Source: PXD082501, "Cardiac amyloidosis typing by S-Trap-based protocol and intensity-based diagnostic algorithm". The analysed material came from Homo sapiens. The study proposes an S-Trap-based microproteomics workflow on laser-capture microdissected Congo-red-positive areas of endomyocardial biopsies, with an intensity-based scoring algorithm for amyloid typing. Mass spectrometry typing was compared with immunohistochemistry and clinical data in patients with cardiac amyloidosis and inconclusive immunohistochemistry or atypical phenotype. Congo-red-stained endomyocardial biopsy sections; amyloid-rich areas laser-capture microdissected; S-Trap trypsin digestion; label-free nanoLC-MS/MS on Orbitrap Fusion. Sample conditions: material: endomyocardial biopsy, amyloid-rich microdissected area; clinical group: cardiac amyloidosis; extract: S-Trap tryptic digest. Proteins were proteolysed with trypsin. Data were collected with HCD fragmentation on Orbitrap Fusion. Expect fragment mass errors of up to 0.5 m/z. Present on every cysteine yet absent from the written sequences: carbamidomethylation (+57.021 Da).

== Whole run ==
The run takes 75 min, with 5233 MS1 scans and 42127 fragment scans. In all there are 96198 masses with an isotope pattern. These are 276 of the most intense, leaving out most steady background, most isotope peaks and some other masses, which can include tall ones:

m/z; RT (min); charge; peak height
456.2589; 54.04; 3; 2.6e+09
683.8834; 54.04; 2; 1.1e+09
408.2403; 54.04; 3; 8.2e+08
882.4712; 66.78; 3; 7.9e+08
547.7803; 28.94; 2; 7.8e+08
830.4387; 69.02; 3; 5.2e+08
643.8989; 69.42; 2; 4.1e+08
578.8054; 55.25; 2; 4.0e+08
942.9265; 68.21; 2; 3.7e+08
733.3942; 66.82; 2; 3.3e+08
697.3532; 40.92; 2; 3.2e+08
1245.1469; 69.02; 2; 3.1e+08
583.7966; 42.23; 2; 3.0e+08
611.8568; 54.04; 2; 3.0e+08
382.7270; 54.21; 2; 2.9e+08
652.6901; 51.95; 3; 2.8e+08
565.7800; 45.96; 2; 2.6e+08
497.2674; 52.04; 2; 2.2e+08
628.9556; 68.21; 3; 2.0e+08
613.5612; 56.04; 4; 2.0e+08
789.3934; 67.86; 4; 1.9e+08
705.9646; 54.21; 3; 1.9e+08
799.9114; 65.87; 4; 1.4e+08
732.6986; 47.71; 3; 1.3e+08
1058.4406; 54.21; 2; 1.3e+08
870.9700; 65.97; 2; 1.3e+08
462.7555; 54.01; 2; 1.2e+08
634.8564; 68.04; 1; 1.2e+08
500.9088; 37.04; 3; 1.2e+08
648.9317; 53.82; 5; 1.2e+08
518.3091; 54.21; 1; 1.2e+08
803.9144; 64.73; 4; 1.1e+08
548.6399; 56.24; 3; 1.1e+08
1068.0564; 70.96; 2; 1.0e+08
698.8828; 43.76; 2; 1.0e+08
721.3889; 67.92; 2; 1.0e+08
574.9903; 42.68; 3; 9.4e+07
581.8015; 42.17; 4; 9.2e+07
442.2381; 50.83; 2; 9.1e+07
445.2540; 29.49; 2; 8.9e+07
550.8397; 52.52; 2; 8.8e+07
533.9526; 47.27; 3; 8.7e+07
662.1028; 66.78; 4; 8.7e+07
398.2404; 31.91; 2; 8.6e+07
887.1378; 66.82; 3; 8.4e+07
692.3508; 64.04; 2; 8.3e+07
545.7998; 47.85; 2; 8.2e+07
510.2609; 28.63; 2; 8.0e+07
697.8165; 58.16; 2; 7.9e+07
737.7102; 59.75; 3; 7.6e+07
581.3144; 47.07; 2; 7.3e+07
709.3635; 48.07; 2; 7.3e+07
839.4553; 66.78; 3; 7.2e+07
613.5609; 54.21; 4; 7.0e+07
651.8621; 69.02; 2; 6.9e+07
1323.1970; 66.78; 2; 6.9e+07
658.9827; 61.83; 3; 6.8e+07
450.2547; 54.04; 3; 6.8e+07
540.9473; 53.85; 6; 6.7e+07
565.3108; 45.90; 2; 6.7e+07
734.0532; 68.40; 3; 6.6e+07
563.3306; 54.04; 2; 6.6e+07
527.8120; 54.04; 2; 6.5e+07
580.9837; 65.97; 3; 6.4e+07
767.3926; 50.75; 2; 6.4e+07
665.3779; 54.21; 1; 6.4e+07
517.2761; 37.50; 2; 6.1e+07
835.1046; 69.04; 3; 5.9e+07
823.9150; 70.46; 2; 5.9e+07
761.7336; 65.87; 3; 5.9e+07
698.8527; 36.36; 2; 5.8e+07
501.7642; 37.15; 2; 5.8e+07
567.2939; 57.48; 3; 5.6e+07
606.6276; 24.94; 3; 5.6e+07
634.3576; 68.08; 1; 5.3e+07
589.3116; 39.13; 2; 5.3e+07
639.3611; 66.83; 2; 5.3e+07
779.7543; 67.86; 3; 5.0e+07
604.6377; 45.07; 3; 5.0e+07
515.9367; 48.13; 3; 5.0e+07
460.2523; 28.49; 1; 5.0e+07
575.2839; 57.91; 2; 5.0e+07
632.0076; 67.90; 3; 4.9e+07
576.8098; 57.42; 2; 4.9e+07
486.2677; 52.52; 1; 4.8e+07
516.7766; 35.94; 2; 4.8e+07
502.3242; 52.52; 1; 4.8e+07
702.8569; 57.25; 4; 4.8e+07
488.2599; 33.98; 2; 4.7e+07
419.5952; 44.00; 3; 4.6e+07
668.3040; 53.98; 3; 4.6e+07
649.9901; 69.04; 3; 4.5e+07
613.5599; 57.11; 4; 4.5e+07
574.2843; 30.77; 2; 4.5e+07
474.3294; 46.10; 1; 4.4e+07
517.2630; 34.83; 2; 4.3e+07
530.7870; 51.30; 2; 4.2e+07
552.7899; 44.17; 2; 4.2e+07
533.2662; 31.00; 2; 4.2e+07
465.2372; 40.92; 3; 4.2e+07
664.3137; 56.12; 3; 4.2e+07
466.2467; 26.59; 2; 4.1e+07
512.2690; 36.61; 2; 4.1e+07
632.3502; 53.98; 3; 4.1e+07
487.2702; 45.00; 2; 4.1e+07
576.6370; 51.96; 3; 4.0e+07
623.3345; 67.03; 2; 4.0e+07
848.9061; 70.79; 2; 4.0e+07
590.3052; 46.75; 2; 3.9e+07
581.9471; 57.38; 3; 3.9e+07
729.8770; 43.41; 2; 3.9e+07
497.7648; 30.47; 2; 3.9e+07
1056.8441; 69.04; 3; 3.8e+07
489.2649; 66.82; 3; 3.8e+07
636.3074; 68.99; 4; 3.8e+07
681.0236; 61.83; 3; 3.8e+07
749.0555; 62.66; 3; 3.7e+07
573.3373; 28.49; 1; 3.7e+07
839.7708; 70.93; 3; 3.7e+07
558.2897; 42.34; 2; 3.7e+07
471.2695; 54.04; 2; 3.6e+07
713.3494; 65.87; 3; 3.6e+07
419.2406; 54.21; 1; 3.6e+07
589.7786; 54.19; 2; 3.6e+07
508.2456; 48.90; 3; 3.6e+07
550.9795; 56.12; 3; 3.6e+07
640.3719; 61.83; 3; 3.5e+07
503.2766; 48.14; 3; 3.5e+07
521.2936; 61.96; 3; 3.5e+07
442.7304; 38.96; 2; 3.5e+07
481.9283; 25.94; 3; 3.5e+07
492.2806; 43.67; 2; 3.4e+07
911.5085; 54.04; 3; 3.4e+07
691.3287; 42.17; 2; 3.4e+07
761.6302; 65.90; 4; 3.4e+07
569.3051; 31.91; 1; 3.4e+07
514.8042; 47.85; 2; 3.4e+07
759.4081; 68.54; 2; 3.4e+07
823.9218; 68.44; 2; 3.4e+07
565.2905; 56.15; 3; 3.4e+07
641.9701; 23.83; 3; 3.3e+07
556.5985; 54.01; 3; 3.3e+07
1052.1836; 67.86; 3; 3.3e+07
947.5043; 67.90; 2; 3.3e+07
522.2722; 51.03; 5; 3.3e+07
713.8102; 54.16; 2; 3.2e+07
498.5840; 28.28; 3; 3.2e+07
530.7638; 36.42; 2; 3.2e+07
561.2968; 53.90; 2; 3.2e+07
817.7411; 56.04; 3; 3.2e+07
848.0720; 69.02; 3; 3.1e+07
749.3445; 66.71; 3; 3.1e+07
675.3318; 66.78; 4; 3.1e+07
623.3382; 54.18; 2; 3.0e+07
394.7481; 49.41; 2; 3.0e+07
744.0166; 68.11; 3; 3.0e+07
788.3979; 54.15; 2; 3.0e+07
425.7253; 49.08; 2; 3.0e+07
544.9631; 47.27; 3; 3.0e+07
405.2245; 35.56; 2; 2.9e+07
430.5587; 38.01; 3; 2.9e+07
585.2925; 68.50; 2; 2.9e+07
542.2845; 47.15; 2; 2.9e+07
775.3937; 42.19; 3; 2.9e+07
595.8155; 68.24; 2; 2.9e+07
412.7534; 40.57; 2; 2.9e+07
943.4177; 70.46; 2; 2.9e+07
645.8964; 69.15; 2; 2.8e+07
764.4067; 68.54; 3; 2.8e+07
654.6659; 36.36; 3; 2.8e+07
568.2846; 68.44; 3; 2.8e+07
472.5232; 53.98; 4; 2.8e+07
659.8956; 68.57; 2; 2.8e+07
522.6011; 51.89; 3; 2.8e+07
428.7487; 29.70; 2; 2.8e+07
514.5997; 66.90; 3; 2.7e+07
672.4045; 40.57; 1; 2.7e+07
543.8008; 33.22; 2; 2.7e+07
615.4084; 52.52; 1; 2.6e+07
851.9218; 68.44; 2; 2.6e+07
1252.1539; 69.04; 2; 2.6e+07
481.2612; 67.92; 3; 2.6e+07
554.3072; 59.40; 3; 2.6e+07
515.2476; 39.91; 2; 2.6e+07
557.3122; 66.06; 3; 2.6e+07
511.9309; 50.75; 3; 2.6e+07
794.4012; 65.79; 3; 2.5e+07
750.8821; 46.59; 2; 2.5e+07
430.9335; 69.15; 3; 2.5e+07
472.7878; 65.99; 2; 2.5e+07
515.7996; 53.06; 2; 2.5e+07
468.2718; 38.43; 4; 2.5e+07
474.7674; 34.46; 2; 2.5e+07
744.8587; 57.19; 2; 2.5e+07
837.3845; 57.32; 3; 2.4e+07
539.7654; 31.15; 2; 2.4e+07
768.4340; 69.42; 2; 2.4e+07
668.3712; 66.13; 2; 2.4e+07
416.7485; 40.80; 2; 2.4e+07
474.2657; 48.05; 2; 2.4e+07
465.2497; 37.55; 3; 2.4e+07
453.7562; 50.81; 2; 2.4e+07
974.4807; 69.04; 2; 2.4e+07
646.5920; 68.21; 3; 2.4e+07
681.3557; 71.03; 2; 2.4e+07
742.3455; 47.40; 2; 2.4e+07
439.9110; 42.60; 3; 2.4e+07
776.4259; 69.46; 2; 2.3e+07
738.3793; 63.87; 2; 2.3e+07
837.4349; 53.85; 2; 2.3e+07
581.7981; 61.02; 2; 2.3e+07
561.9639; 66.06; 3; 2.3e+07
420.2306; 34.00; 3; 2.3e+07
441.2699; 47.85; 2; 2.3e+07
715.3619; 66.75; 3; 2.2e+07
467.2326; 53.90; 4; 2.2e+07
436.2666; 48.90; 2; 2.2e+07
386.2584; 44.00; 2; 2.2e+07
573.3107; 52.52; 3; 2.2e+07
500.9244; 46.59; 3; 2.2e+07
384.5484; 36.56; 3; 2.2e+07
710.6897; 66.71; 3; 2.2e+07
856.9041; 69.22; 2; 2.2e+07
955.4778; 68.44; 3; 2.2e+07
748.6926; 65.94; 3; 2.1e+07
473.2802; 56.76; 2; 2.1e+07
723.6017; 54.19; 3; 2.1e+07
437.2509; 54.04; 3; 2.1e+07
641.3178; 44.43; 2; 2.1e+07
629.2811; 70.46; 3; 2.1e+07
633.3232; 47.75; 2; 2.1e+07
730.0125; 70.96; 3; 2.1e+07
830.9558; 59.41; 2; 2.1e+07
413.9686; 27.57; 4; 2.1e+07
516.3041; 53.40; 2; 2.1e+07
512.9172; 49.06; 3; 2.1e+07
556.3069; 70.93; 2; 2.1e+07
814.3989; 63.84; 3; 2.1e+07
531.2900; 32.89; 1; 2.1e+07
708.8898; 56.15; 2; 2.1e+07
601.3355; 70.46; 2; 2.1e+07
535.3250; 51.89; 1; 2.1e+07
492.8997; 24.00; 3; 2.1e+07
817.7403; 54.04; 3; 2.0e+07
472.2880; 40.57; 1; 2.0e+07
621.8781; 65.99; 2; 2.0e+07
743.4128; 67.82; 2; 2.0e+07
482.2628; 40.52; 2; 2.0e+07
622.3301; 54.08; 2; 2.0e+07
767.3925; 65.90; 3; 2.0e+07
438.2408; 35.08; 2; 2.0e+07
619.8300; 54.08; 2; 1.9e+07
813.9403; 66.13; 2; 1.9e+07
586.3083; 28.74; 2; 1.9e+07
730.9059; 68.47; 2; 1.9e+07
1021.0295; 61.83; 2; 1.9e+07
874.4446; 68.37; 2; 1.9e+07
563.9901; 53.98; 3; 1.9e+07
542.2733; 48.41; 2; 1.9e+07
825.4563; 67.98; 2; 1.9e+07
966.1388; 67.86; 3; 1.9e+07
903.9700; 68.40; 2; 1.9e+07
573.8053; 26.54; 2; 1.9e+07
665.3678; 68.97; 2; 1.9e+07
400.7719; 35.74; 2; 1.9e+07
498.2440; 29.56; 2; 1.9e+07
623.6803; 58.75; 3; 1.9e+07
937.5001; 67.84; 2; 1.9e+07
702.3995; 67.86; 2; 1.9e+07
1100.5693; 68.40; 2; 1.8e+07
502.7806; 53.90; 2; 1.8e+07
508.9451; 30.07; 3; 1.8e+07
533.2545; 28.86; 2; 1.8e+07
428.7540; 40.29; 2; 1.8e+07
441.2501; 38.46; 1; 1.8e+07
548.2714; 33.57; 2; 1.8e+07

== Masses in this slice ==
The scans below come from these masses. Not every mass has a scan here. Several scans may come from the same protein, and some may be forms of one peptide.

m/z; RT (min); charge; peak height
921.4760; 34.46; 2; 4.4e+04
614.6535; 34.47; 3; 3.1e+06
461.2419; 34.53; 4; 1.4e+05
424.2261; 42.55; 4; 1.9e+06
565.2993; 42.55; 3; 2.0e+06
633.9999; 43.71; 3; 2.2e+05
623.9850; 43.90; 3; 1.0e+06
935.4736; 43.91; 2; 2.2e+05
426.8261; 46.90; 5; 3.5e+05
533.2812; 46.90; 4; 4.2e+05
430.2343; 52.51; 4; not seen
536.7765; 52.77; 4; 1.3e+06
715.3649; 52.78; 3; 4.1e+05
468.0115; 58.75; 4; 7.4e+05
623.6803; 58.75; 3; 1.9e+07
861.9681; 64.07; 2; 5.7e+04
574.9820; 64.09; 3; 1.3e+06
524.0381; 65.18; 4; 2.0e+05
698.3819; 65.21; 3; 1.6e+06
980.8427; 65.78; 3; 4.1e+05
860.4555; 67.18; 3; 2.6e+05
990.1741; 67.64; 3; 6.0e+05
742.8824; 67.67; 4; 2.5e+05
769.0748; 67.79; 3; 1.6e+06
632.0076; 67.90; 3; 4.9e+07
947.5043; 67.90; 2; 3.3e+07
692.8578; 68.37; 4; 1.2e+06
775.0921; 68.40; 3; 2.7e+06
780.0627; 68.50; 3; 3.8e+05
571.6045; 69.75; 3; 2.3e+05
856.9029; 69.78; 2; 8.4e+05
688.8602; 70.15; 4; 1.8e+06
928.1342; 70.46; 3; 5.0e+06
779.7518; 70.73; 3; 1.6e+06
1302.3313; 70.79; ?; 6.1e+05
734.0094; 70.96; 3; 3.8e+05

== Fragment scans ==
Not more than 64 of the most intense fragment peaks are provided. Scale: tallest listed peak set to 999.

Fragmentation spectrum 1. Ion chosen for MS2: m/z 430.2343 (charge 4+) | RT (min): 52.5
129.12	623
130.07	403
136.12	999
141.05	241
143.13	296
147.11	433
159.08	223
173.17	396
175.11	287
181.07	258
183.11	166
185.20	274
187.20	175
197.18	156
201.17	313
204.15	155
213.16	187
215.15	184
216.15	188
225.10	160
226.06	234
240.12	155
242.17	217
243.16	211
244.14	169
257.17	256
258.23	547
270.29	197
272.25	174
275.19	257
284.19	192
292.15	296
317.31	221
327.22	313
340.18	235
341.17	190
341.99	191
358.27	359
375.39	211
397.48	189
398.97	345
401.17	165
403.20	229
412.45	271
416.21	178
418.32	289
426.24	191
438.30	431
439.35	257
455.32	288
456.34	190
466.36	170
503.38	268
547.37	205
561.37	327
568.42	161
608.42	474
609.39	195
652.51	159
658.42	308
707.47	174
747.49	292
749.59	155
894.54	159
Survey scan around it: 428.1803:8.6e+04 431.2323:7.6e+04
Best hit: NKDPLNETVVGLYQK
Assignment confidence: confident
Other contenders: none
Protein: Myosin-7 (MYH7, P12883) (or a close relative)
Peak labels:
y1-H2O 129.12
imm Y 136.12
y1 147.11
a2 215.15
y2-NH3 258.23
y2 275.19
b3-H2O 340.18
b6++ 341.99
b3 358.27
y3 438.30
b4 455.32
b5 568.42
y5 608.42
y5 M+1 609.39
y6 707.47
b8-H2O 894.54

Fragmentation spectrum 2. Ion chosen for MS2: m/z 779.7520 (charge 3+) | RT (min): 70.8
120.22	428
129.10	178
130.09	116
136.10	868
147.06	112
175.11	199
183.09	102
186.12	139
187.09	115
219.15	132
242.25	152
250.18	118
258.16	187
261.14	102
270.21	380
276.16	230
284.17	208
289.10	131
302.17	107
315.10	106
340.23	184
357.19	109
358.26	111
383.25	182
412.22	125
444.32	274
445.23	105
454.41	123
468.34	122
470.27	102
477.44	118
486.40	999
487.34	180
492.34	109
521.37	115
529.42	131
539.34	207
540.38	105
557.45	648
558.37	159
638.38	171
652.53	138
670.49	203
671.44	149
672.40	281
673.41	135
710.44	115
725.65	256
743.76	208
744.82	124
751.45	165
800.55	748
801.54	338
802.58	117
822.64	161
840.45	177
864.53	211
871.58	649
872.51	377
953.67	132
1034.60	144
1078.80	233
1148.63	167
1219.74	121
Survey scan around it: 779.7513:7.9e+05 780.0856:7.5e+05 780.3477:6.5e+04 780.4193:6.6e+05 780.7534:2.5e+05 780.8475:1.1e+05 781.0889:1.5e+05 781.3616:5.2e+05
Best hit: SSLK(fo)LLSTLFANYAGADAPIEK
Assignment confidence: fairly confident
Other contenders: none
Protein: Myosin-7 (MYH7, P12883)
Peak labels:
imm F 120.22
imm Y 136.10
y1 or a2 147.06
b2 175.11
b3-H2O 270.21
y2 276.16
b4 444.32
b4 M+1 445.23
y4-H2O 468.34
y4 486.40
y4 M+1 487.34
a5 529.42
b5-H2O or y5-H2O 539.34
y5 or b5 557.45
b6-H2O or b12++ 652.53
b6 670.49
y6 672.40
y6 M+1 673.41
y8 800.55
y8 M+1 801.54
y9 871.58
y9 M+1 872.51
b9-H2O 953.67
y10 1034.60
y11 1148.63
y12 1219.74

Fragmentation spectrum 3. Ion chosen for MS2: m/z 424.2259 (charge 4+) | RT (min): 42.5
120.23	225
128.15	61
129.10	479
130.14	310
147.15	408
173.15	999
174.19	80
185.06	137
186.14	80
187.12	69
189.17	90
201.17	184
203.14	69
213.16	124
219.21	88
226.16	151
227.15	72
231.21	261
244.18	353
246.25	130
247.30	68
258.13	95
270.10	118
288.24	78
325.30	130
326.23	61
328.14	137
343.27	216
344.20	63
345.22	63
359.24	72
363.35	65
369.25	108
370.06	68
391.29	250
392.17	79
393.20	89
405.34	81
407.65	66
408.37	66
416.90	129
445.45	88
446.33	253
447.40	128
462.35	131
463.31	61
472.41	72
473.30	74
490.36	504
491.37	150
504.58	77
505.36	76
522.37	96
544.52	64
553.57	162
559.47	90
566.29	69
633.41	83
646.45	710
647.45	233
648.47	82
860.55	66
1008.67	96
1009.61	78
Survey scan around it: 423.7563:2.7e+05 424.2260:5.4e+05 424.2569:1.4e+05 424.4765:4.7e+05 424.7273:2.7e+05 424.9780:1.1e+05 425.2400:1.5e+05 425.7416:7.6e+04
Best hit: KDVFVPDDKQEFVK
Assignment confidence: confident
Other contenders: none
Protein: Myosin-7 (MYH7, P12883)
Peak labels:
imm F 120.23
y1-H2O 129.10
y1 147.15
b2-H2O 226.16
b2 244.18
y2 246.25
b3-H2O 325.30
b3 343.27
y9+++ 369.25
y3 393.20
a4 462.35
b4-H2O 472.41
b4-NH3 473.30
b4 490.36
b4 M+1 491.37
y4 522.37
y9-H2O++ 544.52
y9++ 553.57
y5-NH3 633.41
y8 1008.67
y8 M+1 1009.61

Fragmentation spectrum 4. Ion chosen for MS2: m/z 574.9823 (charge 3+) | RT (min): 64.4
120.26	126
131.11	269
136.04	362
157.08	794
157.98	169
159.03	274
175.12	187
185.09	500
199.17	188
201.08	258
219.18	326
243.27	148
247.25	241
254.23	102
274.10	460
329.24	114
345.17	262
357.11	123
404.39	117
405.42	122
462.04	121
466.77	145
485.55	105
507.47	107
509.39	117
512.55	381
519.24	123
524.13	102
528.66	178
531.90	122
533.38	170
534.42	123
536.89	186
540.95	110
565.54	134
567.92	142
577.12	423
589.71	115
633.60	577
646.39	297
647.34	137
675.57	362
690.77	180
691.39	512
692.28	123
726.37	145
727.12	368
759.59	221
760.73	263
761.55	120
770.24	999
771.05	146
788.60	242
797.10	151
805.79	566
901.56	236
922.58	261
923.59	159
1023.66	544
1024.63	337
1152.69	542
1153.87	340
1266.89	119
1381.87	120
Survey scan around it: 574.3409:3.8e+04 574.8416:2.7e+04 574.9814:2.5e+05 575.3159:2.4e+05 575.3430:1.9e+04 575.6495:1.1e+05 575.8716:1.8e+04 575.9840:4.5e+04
Best hit: LASADIETYLLEK(me)SR
Assignment confidence: fairly confident
Other contenders: none
Protein: Myosin-7 (MYH7, P12883) (or a close relative)
Peak labels:
imm Y 136.04
a2 or y1-H2O 157.08
y1 175.12
b2 185.09
b3-H2O 254.23
y3 404.39
y7++ 462.04
y8++ 512.55
y4 533.38
y9-H2O++ 567.92
y9++ 577.12
y10++ 633.60
y5 646.39
y5 M+1 647.34
y11++ 690.77
y12++ 726.37
y6 759.59
y13++ 770.24
y14++ 805.79
y7 922.58
y7 M+1 923.59
y8 1023.66
y8 M+1 1024.63
y9 1152.69
y9 M+1 1153.87

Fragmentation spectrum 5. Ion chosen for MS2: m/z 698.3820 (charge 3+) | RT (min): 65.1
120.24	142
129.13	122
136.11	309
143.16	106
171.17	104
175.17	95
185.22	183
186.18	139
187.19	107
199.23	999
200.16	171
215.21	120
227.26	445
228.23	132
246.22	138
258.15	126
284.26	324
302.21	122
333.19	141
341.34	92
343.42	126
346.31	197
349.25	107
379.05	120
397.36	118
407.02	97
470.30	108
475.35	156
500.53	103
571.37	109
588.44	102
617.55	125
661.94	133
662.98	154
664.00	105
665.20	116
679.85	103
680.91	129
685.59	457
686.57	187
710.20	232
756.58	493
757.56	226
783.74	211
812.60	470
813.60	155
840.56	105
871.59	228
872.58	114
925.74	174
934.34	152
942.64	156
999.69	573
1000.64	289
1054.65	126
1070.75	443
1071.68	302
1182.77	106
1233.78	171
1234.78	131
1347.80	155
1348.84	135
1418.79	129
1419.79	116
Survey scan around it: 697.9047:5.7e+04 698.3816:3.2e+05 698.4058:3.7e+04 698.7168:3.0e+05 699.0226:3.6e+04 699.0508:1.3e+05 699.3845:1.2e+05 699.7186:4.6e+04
Best hit: LLSTLFANYAGADAPIEK(me)GK
Assignment confidence: fairly confident
Other contenders: none
Protein: Myosin-7 (MYH7, P12883)
Peak labels:
imm F 120.24
y1-H2O 129.13
imm Y 136.11
a2 199.23
b2 227.26
y6++ 343.42
y3 346.31
y7++ 379.05
b4-H2O 397.36
y4 475.35
y10++ 500.53
y5 588.44
y12++ 617.55
y6 685.59
y6 M+1 686.57
y14++ 710.20
y7 756.58
y7 M+1 757.56
y15++ 783.74
y8 871.59
y8 M+1 872.58
y18++ 934.34
y9 942.64
y10 999.69
y10 M+1 1000.64
y11 1070.75
y11 M+1 1071.68
y12 1233.78
y12 M+1 1234.78
y13 1347.80
y13 M+1 1348.84
y14 1418.79
y14 M+1 1419.79

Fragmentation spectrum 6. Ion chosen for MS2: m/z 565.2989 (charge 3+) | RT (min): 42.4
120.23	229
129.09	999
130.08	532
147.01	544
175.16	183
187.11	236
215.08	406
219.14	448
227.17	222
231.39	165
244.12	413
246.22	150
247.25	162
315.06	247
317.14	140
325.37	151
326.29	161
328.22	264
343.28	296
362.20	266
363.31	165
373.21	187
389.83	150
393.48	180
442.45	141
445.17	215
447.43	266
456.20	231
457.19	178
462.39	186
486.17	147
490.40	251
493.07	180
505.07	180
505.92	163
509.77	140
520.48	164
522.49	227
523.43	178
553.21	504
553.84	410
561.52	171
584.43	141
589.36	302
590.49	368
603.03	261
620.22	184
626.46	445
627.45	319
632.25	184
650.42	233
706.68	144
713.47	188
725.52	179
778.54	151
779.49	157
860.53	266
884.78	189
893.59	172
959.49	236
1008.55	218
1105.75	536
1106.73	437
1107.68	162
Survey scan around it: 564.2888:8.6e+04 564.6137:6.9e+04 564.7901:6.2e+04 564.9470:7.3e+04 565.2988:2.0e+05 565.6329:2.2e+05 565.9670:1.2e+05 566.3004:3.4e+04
The same neutral mass as scan 3, at another charge and at about the same time. The peaks in common include that scan's b3, b4, y1, y2, y3, y4, y8 and y9++.
Best hit: KDVFVPDDKQEFVK
Assignment confidence: confident
Other contenders: none
Protein: Myosin-7 (MYH7, P12883)
Peak labels:
imm F 120.23
y1-H2O 129.09
y1 147.01
b2-NH3 227.17
b2 244.12
y2 246.22
b3 343.28
y6++ 389.83
y3 393.48
y7++ 447.43
b4 490.40
y8++ 505.07
y4 522.49
y9++ 553.21
b5 589.36
y10++ 603.03
y5 650.42
y6 778.54
y7 893.59
y8 1008.55
y9 1105.75
y9 M+1 1106.73

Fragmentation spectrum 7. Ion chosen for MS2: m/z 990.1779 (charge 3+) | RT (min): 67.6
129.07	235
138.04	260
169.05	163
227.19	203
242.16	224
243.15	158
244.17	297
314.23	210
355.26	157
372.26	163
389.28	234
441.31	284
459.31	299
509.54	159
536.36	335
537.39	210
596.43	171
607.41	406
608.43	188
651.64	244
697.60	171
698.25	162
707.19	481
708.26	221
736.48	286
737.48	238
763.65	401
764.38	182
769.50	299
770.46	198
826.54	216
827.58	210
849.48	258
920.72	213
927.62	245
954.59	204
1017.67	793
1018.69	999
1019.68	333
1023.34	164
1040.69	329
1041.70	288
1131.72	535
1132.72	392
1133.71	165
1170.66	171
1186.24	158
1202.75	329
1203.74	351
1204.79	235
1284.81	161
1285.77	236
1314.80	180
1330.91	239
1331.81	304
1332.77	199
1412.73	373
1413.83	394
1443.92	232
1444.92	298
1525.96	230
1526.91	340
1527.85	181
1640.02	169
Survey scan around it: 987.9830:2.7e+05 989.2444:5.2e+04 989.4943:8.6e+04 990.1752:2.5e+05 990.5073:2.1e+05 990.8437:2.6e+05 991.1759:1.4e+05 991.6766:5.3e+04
Best hit: KDQSPGK(fo)GTLEDQIIQANPALEAFGNAK
Assignment confidence: fairly confident
Other contenders: none
Protein: Myosin-7 (MYH7, P12883)
Peak labels:
b2-NH3 227.19
b2 244.17
y3-H2O 314.23
b3-NH3 355.26
b3 372.26
y4 389.28
b4-H2O 441.31
b4 459.31
y10++ or b14+++ 509.54
y5 536.36
b6-NH3 596.43
y6 607.41
y6 M+1 608.43
b18+++ 651.64
b13++ 707.19
y7 736.48
b14++ 763.65
b7 769.50
b8 826.54
y8 849.48
y9 920.72
b9 927.62
y10 1017.67
b10 1040.69
y11 1131.72
y11 M+1 1132.72
y12 1202.75
b12 1284.81
y13 1330.91
b13 1412.73
b13 M+1 1413.83
y14 1443.92
b14 1525.96

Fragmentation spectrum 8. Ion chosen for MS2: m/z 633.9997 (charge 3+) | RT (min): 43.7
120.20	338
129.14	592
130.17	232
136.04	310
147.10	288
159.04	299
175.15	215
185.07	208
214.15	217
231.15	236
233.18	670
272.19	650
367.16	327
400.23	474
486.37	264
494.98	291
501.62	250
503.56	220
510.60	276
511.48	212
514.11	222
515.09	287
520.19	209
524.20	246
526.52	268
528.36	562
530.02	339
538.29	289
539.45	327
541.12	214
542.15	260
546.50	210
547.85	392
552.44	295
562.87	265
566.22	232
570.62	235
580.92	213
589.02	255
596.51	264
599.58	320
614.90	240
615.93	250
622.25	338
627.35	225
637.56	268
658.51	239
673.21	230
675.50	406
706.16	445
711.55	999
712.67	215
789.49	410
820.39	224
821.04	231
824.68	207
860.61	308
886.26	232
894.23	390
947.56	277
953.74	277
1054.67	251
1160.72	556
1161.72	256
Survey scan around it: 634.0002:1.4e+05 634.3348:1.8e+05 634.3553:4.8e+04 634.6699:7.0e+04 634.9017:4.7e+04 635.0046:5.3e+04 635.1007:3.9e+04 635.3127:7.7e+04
Best hit: LFDNHLGK(fo)SANFQKPR
Assignment confidence: fairly confident
Other contenders: none
Protein: Myosin-7 (MYH7, P12883)
Peak labels:
imm F 120.20
y1 175.15
a2 233.18
y2 272.19
y3 400.23
y4 528.36
y9++ 552.44
y10++ 580.92
y15+++ 596.51
b5 627.35
y11++ 637.56
y5-NH3 658.51
y5 675.50
y12++ 706.16
y6 789.49
y14++ 820.39
y7 860.61
y15++ 894.23
y8 947.56
y10 1160.72
y10 M+1 1161.72

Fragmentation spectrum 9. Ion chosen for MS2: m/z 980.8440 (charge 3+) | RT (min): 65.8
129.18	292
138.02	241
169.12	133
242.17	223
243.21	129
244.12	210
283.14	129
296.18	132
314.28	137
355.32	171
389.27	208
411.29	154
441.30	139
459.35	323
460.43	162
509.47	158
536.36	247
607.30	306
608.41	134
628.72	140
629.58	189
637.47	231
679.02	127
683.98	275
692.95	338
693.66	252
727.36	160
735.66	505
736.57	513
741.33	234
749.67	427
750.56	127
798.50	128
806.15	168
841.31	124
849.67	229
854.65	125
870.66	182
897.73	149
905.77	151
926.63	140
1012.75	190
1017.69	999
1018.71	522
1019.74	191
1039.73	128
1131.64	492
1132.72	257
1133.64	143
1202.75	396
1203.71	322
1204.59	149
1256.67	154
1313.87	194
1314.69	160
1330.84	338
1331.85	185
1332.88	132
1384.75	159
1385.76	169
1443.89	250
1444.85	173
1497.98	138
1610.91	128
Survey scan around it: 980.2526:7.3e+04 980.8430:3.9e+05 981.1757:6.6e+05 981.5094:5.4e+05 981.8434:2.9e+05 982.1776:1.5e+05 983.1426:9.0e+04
Relative to scan 7, the neutral mass is about 28.00 Da lighter. Shared peaks include scan 7's y6, y7, y8, y10, y11, y12, y13 and y14. Shifted by that mass, divided by the ion's charge: scan 7's b8 to 798.50, b10 to 1012.75, b12 to 1256.67, b13 to 1384.75, b13++ to 692.95.
Best hit: KDQSPGKGTLEDQIIQANPALEAFGNAK
Assignment confidence: confident
Other contenders: none
Protein: Myosin-7 (MYH7, P12883)
Peak labels:
y1-H2O 129.18
b2 244.12
y3-H2O 314.28
b3-NH3 355.32
y4 389.27
b4-H2O 441.30
b4 459.35
y10++ 509.47
y5 536.36
y6 607.30
y6 M+1 608.41
b13++ 692.95
y7 736.57
b7 or b14-NH3++ 741.33
b14++ 749.67
b8 798.50
b15++ 806.15
y8 849.67
b17++ 905.77
b10 1012.75
y10 1017.69
y10 M+1 1018.71
y11 1131.64
y11 M+1 1132.72
y12 1202.75
y12 M+1 1203.71
b12 1256.67
y13-NH3 1313.87
y13-NH3 M+1 1314.69
y13 1330.84
y13 M+1 1331.85
b13 1384.75
b13 M+1 1385.76
y14 1443.89
y14 M+1 1444.85
b14 1497.98
b15 1610.91

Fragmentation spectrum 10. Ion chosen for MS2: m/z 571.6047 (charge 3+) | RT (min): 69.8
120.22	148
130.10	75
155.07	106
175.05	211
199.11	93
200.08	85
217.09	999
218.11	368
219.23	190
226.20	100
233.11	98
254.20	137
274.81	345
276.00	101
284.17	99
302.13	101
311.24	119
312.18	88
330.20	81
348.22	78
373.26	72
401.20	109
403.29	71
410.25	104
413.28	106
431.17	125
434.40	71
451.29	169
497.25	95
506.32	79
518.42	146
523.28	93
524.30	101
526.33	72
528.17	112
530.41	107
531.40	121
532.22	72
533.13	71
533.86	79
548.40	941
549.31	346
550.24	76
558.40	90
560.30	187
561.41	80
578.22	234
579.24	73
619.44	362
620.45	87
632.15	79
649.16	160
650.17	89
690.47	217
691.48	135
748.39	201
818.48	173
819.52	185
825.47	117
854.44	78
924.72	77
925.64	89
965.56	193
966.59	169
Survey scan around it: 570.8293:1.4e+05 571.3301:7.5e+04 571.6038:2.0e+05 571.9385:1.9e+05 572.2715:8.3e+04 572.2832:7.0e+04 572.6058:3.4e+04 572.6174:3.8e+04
Best hit: (ac)-GDSEM(ox)AVFGAAAPYLR
Assignment confidence: confident
Other contenders: none
Protein: Myosin-7 (MYH7, P12883)
Peak labels:
imm F 120.22
y1 175.05
y3++ 226.20
y4++ 274.81
b3-H2O 284.17
b3 302.13
b4 431.17
y3 451.29
y4 548.40
y4 M+1 549.31
b5 578.22
b5 M+1 579.24
y5 619.44
y5 M+1 620.45
b6 649.16
b6 M+1 650.17
y6 690.47
b7 748.39
y8 818.48
y9 965.56

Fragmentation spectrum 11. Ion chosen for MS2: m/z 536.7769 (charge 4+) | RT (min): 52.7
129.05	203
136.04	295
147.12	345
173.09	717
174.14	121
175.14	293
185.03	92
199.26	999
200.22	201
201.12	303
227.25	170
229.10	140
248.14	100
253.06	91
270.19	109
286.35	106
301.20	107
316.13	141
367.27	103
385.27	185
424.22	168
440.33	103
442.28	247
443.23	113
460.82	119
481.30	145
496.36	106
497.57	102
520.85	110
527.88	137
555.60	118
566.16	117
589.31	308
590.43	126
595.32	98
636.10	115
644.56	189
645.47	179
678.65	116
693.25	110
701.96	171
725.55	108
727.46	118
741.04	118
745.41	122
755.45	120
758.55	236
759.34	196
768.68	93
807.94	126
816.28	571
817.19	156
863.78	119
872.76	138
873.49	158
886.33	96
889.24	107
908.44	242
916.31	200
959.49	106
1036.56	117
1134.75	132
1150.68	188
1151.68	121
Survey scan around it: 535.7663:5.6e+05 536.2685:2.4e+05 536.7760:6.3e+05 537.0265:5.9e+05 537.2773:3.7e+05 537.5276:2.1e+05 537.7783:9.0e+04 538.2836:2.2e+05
Best hit: LLSSLDIDHNQYK(fo)FGHTK
Assignment confidence: fairly confident
Other contenders: none
Protein: Myosin-7 (MYH7, P12883) (or a close relative)
Peak labels:
imm Y 136.04
y1 147.12
a2 199.26
b4++ 201.12
b2 227.25
y2 248.14
y3-H2O 367.27
y3 385.27
y4 442.28
b5-H2O 496.36
y5 589.31
y5 M+1 590.43
y10++ 644.56
y11++ 701.96
y6-H2O 727.46
y6 745.41
y12++ 758.55
y13++ 816.28
y14++ 872.76
y7 908.44
y15++ 916.31
y16++ 959.49
y8 1036.56
y9 1150.68
y9 M+1 1151.68

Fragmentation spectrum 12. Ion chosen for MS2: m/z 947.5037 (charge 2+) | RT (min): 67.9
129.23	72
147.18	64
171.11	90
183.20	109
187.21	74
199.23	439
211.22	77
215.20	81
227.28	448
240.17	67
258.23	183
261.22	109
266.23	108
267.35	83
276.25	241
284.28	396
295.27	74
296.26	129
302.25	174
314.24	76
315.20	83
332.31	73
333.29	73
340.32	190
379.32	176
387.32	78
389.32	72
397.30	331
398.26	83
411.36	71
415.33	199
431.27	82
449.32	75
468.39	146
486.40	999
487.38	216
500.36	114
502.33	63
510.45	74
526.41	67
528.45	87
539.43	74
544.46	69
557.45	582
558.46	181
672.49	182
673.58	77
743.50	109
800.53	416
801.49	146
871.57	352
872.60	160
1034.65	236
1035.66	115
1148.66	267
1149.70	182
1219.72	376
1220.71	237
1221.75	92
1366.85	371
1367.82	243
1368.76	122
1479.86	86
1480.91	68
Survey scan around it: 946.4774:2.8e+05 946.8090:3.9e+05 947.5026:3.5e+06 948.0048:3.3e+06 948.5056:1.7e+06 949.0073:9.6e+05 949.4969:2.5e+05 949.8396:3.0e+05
Relative to scan 5, this peptide measures about 199.13 Da lighter. Recurring here: that scan's b2. Moved by the same mass: scan 5's y3 to 147.18 (y1 here), y4 to 276.25 (y2 here), y5 to 389.32 (y3 here), y6 to 486.40 (y4 here), y7 to 557.45 (y5 here).
Best hit: LLSTLFANYAGADAPIEK
Assignment confidence: confident
Other contenders: none
Protein: Myosin-7 (MYH7, P12883)
Peak labels:
y1-H2O 129.23
y1 147.18
a2 199.23
b2 227.28
y2-H2O 258.23
y2 276.25
b3-H2O 296.26
b3 314.24
a4 387.32
y3 389.32
b4-H2O 397.30
b4-H2O M+1 398.26
b4 415.33
y4-H2O 468.39
y4 486.40
y4 M+1 487.38
a5 500.36
b5-H2O 510.45
b5 528.45
y5-H2O 539.43
y5 557.45
y5 M+1 558.46
y6 672.49
y6 M+1 673.58
y7 743.50
y8 800.53
y8 M+1 801.49
y9 871.57
y9 M+1 872.60
y10 1034.65
y10 M+1 1035.66
y11 1148.66
y11 M+1 1149.70
y12 1219.72
y12 M+1 1220.71
y13 1366.85
y13 M+1 1367.82
y14 1479.86
y14 M+1 1480.91

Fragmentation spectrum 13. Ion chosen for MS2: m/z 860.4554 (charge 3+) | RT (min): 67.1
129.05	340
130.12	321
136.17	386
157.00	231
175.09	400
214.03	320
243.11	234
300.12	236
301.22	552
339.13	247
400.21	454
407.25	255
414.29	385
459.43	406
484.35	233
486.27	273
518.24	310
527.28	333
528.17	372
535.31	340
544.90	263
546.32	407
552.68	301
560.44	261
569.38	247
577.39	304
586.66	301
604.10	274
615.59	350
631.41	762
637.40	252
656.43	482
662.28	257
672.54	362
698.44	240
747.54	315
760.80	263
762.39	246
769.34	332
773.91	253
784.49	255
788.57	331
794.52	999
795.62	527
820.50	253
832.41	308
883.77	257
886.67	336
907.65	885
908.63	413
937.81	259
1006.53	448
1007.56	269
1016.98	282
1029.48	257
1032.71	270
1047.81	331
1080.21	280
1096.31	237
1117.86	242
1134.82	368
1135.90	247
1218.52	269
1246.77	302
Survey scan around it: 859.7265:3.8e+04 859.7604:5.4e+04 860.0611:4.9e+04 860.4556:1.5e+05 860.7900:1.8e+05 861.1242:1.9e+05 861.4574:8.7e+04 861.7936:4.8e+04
Best hit: VGNEYVTK(fo)GQNVQQVIYATGALAK
Assignment confidence: fairly confident
Other contenders: none
Protein: Myosin-7 (MYH7, P12883)
Peak labels:
a2 or y1-H2O 129.05
imm Y 136.17
b2 157.00
a3 243.11
b4 400.21
y5 459.43
y6 560.44
y7 631.41
b6 662.28
y8 794.52
y8 M+1 795.62
y9 907.65
y9 M+1 908.63
y10 1006.53
y10 M+1 1007.56
y11 1134.82
y11 M+1 1135.90
b11 1218.52

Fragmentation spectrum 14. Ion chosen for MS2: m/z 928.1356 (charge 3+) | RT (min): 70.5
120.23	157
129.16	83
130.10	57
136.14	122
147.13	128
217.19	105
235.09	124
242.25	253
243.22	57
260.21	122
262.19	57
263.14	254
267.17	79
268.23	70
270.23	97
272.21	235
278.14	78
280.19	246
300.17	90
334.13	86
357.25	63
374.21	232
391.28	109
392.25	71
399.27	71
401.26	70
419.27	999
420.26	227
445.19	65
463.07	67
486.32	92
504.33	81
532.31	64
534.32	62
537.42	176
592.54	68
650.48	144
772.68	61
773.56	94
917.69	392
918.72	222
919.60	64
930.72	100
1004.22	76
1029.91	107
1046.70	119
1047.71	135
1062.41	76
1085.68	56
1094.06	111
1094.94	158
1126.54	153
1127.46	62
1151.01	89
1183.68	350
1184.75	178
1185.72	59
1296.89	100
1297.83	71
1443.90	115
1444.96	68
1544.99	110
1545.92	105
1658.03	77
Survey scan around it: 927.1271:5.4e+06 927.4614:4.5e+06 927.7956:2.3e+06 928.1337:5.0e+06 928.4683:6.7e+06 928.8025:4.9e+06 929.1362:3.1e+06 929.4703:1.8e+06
Best hit: FDK(fo)IEDM(ox)AMLTFLHEPAVLYNLK
Assignment confidence: leaning
Other contenders: FDK(fo)IEDMAM(ox)LTFLHEPAVLYNLK (doubtful)
The peaks do not settle the modification site.
Protein: Myosin-7 (MYH7, P12883)
Peak labels for the leading candidate:
imm F 120.23
y1-H2O 129.16
imm Y 136.14
y1 147.13
y2-H2O 242.25
y2 260.21
b2 263.14
y3-NH3 357.25
y3 374.21
a3 391.28
b3-H2O 401.26
b3 419.27
b3 M+1 420.26
a4 504.33
b4 532.31
y4 537.42
y10++ 592.54
y5 650.48
y8 917.69
y8 M+1 918.72
y16++ 930.72
y17++ 1004.22
y9 1046.70
y19++ 1126.54
y10 1183.68
y10 M+1 1184.75
y11 1296.89
y11 M+1 1297.83
y12 1443.90
y12 M+1 1444.96
y13 1544.99
y13 M+1 1545.92
y14 1658.03

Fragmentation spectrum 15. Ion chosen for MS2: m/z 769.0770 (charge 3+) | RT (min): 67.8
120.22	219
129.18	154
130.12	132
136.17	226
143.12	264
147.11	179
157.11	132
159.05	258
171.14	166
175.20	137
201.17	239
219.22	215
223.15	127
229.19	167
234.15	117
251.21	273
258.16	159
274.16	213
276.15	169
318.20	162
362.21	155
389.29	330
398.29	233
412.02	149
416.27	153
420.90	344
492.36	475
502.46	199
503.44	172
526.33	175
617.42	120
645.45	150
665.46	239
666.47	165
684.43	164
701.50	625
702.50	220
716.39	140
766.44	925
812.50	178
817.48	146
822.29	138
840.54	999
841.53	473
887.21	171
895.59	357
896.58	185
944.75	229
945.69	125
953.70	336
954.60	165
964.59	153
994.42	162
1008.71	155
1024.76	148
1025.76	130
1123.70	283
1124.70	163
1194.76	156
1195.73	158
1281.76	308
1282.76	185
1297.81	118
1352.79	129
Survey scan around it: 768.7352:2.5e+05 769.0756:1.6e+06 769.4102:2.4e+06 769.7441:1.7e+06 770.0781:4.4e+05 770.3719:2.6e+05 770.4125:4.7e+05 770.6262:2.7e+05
Best hit: IHFGATGK(fo)LASADIETYLLEK
Assignment confidence: fairly confident
Other contenders: none
Protein: Myosin-7 (MYH7, P12883) (or a close relative)
Peak labels:
imm F 120.22
y1-H2O 129.18
imm Y 136.17
y1 147.11
a2 223.15
b2 251.21
y2 276.15
y3 389.29
b3 398.29
b8++ 420.90
y4 502.46
b5 526.33
y5 665.46
b7 684.43
y6 766.44
b8 840.54
b8 M+1 841.53
y7 895.59
y7 M+1 896.58
b9 953.70
y8 1008.71
b10 1024.76
y9 1123.70
y9 M+1 1124.70
y10 1194.76
y11 1281.76
y11 M+1 1282.76
b13 1297.81
y12 1352.79

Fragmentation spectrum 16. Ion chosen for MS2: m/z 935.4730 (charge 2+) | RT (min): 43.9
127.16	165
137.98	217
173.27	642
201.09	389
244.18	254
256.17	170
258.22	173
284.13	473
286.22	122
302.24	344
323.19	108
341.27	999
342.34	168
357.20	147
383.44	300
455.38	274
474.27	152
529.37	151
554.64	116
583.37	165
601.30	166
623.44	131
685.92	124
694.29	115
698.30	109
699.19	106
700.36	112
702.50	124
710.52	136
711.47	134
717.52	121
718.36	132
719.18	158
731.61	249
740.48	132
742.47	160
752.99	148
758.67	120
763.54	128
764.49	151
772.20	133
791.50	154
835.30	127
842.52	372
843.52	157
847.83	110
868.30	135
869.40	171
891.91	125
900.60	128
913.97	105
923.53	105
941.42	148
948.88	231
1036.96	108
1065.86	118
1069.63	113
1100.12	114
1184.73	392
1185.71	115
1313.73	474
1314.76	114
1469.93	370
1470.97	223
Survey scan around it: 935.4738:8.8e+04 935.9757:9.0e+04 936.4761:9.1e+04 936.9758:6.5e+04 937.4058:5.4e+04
Best hit: TVTVK(fo)EDQVMQQNPPK
Assignment confidence: fairly confident
Other contenders: none
Protein: Myosin-7 (MYH7, P12883)
Peak labels:
a2 173.27
b2 201.09
y2 244.18
b3-H2O 284.13
b3 302.24
y3-H2O 323.19
y3 341.27
b4-H2O 383.44
y4 455.38
a5 529.37
y5 583.37
y6 711.47
y7 842.52
y7 M+1 843.52
y8-H2O 923.53
y8 941.42
y9 1069.63
y10 1184.73
y10 M+1 1185.71
y11 1313.73
y11 M+1 1314.76
y12 1469.93
y12 M+1 1470.97

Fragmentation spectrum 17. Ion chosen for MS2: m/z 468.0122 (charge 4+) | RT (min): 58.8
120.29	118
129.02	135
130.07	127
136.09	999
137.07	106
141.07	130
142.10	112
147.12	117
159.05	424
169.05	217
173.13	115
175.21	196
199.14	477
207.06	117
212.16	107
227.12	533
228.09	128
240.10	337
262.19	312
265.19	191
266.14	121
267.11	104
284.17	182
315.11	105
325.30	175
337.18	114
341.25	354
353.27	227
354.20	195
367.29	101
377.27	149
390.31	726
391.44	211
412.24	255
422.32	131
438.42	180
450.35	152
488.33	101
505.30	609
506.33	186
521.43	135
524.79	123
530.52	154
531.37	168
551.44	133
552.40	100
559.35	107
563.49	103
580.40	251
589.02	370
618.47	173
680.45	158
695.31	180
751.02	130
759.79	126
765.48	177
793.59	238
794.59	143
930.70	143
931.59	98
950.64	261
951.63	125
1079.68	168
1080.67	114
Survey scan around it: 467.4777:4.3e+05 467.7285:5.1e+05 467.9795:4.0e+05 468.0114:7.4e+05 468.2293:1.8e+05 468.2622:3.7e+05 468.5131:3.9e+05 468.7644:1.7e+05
Best hit: ILNPAAIPEGQFIDSRK
Assignment confidence: confident
Other contenders: none
Protein: Myosin-7 (MYH7, P12883)
Peak labels:
y1 147.12
a2 199.14
b2 227.12
b3 341.25
y3 390.31
y3 M+1 391.44
b4 438.42
y4-NH3 488.33
y4 505.30
y4 M+1 506.33
b6 580.40
y10++ 589.02
y5 618.47
y6 765.48
y8 950.64
y8 M+1 951.63
y9 1079.68
y9 M+1 1080.67

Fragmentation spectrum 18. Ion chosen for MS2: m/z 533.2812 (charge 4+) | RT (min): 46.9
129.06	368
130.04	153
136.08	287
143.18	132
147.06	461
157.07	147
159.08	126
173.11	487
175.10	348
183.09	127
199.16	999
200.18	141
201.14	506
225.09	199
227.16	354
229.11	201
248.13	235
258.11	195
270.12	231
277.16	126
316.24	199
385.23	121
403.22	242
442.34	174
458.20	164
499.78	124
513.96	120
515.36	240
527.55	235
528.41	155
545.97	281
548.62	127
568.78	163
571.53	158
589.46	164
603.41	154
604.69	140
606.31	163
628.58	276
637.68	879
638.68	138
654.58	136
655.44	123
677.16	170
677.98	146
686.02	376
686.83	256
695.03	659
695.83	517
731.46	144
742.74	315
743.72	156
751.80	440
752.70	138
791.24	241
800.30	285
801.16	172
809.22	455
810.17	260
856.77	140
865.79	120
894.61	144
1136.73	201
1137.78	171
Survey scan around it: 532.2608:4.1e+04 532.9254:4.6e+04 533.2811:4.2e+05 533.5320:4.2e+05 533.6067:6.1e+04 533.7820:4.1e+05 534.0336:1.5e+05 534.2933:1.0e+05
Relative to scan 11, the neutral mass is about 13.98 Da lighter. Recurring here: scan 11's b2, b4++, y1, y2, y3, y4 and y5. Shifted by that mass, divided by the ion's charge: scan 11's y6 to 731.46, y7 to 894.61, y9 to 1136.73, y10++ to 637.68, y11++ to 695.03.
Best hit: LLSSLDIDHNQYK(me)FGHTK
Assignment confidence: fairly confident
Other contenders: none
Protein: Myosin-7 (MYH7, P12883) (or a close relative)
Peak labels:
y1-H2O 129.06
imm Y 136.08
y1 147.06
a2 199.16
b4++ 201.14
b2 227.16
y2 248.13
y3 385.23
y4 442.34
b10-H2O++ 545.97
y9++ 568.78
y5 589.46
b16+++ or y10-H2O++ 628.58
y10++ 637.68
y11++ 695.03
y6 731.46
y12++ 751.80
y13++ 809.22
y14++ 865.79
y7 894.61
y9 1136.73
y9 M+1 1137.78

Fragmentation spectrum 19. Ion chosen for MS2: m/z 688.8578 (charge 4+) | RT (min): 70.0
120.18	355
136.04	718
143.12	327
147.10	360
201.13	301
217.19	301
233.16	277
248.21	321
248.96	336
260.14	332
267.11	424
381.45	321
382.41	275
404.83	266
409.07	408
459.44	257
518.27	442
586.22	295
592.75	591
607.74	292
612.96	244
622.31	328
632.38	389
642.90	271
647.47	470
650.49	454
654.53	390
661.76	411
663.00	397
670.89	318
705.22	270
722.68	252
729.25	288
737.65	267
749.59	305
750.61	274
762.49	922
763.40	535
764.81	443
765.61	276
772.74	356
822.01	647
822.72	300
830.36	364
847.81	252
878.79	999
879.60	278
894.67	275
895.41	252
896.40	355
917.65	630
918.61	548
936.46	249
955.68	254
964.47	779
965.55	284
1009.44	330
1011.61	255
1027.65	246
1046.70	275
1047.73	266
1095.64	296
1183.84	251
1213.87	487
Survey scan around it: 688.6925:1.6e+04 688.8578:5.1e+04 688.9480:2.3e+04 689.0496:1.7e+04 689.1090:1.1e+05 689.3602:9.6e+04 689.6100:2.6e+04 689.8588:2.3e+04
Best hit: no confident match

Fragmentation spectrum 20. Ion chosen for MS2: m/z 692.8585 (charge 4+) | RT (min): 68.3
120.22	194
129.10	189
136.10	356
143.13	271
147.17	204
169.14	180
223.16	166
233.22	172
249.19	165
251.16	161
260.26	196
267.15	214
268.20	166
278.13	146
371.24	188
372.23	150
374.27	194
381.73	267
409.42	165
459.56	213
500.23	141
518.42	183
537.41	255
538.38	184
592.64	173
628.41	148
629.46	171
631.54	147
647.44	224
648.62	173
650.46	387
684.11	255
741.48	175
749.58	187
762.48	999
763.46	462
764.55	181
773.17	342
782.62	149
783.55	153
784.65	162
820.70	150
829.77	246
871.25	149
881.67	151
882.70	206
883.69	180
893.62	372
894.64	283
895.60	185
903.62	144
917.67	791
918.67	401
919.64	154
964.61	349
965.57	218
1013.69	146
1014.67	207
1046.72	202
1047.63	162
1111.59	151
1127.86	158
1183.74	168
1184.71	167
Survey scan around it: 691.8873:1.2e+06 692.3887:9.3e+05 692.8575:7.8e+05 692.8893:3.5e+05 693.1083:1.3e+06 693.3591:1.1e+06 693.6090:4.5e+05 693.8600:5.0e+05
Best hit: no reliable match

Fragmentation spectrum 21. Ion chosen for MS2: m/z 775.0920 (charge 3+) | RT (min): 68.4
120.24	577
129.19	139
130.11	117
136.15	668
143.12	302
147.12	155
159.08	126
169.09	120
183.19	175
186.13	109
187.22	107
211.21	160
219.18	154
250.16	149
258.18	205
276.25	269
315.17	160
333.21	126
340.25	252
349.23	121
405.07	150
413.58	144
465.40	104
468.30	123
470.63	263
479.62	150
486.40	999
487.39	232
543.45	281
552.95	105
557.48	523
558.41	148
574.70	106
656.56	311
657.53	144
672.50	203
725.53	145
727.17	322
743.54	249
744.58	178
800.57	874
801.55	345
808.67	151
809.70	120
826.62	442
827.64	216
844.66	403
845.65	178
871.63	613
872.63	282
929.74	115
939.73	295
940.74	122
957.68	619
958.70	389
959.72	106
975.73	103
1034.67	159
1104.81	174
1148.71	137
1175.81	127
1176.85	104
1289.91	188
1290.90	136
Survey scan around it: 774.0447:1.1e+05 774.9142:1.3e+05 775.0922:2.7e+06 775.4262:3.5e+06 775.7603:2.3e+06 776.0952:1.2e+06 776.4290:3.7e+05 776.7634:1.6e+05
Compared with scan 2, this peptide measures about 13.98 Da lighter. Recurring here: that scan's y2, y4, y6, y8, y9, y10 and y11. Moved by the same mass: scan 2's b6 to 656.56.
Best hit: SSLK(me)LLSTLFANYAGADAPIEK
Assignment confidence: fairly confident
Other contenders: none
Protein: Myosin-7 (MYH7, P12883)
Peak labels:
imm F 120.24
y1-H2O 129.19
imm Y 136.15
y1 or a2 147.12
y2 276.25
b9++ 479.62
y4 486.40
y4 M+1 487.39
b5 543.45
b10++ 552.95
y5 557.48
y5 M+1 558.41
b6 656.56
b6 M+1 657.53
y6 672.50
b7-H2O or y7-H2O 725.53
b13++ 727.17
y7 743.54
y8 800.57
y8 M+1 801.55
b16++ or b8-H2O 826.62
b8 844.66
b8 M+1 845.65
y9 871.63
y9 M+1 872.63
a9 929.74
b9-H2O 939.73
b9-H2O M+1 940.74
b9 957.68
b9 M+1 958.70
y10 1034.67
b10 1104.81
y11 1148.71
b11 1175.81
b11 M+1 1176.85
b12 1289.91
b12 M+1 1290.90

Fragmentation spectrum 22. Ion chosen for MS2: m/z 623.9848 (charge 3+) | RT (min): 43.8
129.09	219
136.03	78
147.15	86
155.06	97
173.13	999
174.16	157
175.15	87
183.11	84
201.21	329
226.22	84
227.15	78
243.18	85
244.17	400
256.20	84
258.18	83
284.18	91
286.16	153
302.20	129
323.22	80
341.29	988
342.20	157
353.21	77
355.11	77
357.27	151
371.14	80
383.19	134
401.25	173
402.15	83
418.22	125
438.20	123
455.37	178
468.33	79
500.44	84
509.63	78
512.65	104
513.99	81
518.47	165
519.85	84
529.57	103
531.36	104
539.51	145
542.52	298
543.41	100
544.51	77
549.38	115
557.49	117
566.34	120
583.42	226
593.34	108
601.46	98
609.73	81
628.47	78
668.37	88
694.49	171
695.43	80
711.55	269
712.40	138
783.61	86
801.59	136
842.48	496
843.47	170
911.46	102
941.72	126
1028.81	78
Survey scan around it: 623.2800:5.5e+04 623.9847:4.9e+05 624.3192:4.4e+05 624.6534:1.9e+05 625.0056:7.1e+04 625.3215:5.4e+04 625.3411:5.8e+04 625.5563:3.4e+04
The same neutral mass as scan 16, in a different charge state and at about the same time. Shared peaks include that scan's b2, b3, y2, y3, y4, y5, y6 and y7.
Best hit: TVTVK(fo)EDQVMQQNPPK
Assignment confidence: fairly confident
Other contenders: none
Protein: Myosin-7 (MYH7, P12883)
Peak labels:
y1 147.15
a2 173.13
b2 201.21
y2-H2O 226.22
y2 244.17
b3 302.20
y3 341.29
b4 or b7++ 401.25
y4 455.37
b5 or y14+++ 557.49
y5-NH3 566.34
y5 583.42
y6 711.55
y6 M+1 712.40
b7 801.59
y7 842.48
y7 M+1 843.47

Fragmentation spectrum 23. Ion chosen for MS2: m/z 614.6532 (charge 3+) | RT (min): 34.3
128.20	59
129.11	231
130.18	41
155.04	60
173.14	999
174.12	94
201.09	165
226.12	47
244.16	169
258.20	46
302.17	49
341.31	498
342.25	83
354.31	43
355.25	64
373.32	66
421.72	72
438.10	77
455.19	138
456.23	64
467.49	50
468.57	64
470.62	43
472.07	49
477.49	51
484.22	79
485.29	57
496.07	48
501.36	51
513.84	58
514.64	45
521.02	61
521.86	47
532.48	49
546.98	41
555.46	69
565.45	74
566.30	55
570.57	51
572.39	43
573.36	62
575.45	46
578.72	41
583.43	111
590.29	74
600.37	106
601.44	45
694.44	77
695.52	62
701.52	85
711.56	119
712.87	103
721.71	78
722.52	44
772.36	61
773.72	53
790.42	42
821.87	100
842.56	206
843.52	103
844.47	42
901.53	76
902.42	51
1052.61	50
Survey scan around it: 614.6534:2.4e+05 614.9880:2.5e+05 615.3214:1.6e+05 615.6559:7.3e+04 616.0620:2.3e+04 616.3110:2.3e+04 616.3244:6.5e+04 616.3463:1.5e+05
Compared with scan 16, this peptide measures about 27.99 Da lighter. The peaks in common include that scan's b2, b3, y2, y3, y4, y5, y6 and y7.
Best hit: TVTVKEDQVMQQNPPK
Assignment confidence: confident
Other contenders: none
Protein: Myosin-7 (MYH7, P12883)
Peak labels:
y1-H2O 129.11
a2 173.14
b2 201.09
y2 244.16
b3 302.17
y3 341.31
y4 455.19
y5 583.43
y6 711.56
y14++ 821.87
y7 842.56
y7 M+1 843.52
b8 901.53
b8 M+1 902.42

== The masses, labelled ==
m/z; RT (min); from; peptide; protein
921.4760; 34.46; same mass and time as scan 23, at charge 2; TVTVKEDQVMQQNPPK; MYH7
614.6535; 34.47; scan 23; TVTVKEDQVMQQNPPK; MYH7
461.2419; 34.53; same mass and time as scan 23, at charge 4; TVTVKEDQVMQQNPPK; MYH7
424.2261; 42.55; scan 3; KDVFVPDDKQEFVK; MYH7
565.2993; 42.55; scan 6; KDVFVPDDKQEFVK; MYH7
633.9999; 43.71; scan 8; LFDNHLGK(fo)SANFQKPR; MYH7
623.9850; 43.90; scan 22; TVTVK(fo)EDQVMQQNPPK; MYH7
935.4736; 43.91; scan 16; TVTVK(fo)EDQVMQQNPPK; MYH7
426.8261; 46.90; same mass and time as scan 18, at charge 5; LLSSLDIDHNQYK(me)FGHTK; MYH7 (or a close relative)
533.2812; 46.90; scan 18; LLSSLDIDHNQYK(me)FGHTK; MYH7 (or a close relative)
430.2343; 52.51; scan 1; NKDPLNETVVGLYQK; MYH7 (or a close relative)
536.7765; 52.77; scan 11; LLSSLDIDHNQYK(fo)FGHTK; MYH7 (or a close relative)
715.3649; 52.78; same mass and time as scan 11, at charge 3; LLSSLDIDHNQYK(fo)FGHTK; MYH7 (or a close relative)
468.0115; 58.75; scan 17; ILNPAAIPEGQFIDSRK; MYH7
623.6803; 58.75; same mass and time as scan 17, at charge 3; ILNPAAIPEGQFIDSRK; MYH7
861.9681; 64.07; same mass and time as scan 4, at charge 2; LASADIETYLLEK(me)SR; MYH7 (or a close relative)
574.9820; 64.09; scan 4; LASADIETYLLEK(me)SR; MYH7 (or a close relative)
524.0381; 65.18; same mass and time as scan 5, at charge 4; LLSTLFANYAGADAPIEK(me)GK; MYH7
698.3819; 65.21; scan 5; LLSTLFANYAGADAPIEK(me)GK; MYH7
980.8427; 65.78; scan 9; KDQSPGKGTLEDQIIQANPALEAFGNAK; MYH7
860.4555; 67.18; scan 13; VGNEYVTK(fo)GQNVQQVIYATGALAK; MYH7
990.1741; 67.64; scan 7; KDQSPGK(fo)GTLEDQIIQANPALEAFGNAK; MYH7
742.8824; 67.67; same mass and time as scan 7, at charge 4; KDQSPGK(fo)GTLEDQIIQANPALEAFGNAK; MYH7
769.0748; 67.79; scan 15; IHFGATGK(fo)LASADIETYLLEK; MYH7 (or a close relative)
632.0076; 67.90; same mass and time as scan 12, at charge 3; LLSTLFANYAGADAPIEK; MYH7
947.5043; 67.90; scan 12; LLSTLFANYAGADAPIEK; MYH7
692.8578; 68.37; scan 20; unknown; -
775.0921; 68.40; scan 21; SSLK(me)LLSTLFANYAGADAPIEK; MYH7
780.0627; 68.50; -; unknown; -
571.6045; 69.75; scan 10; (ac)-GDSEM(ox)AVFGAAAPYLR; MYH7
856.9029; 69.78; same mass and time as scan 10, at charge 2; (ac)-GDSEM(ox)AVFGAAAPYLR; MYH7
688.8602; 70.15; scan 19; unknown; -
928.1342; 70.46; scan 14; FDK(fo)IEDM(ox)AMLTFLHEPAVLYNLK (site uncertain); MYH7
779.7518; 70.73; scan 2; SSLK(fo)LLSTLFANYAGADAPIEK; MYH7
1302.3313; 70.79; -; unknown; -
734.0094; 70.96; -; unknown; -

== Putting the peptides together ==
- Scans 1, 2, 3, 4, 5, 6, 7, 8, 9, 10, 11, 12, 13, 14, 15, 16, 17, 18, 21, 22 and 23: 15 peptides of Myosin-7 (MYH7, P12883). These scans cover residues 2-17, 35-48, 68-106, 207-234, 250-272, 406-429, 552-567, 597-635, 724-740 and 745-762 of its 1935 residues. 4 of the peptides could also come from a close relative.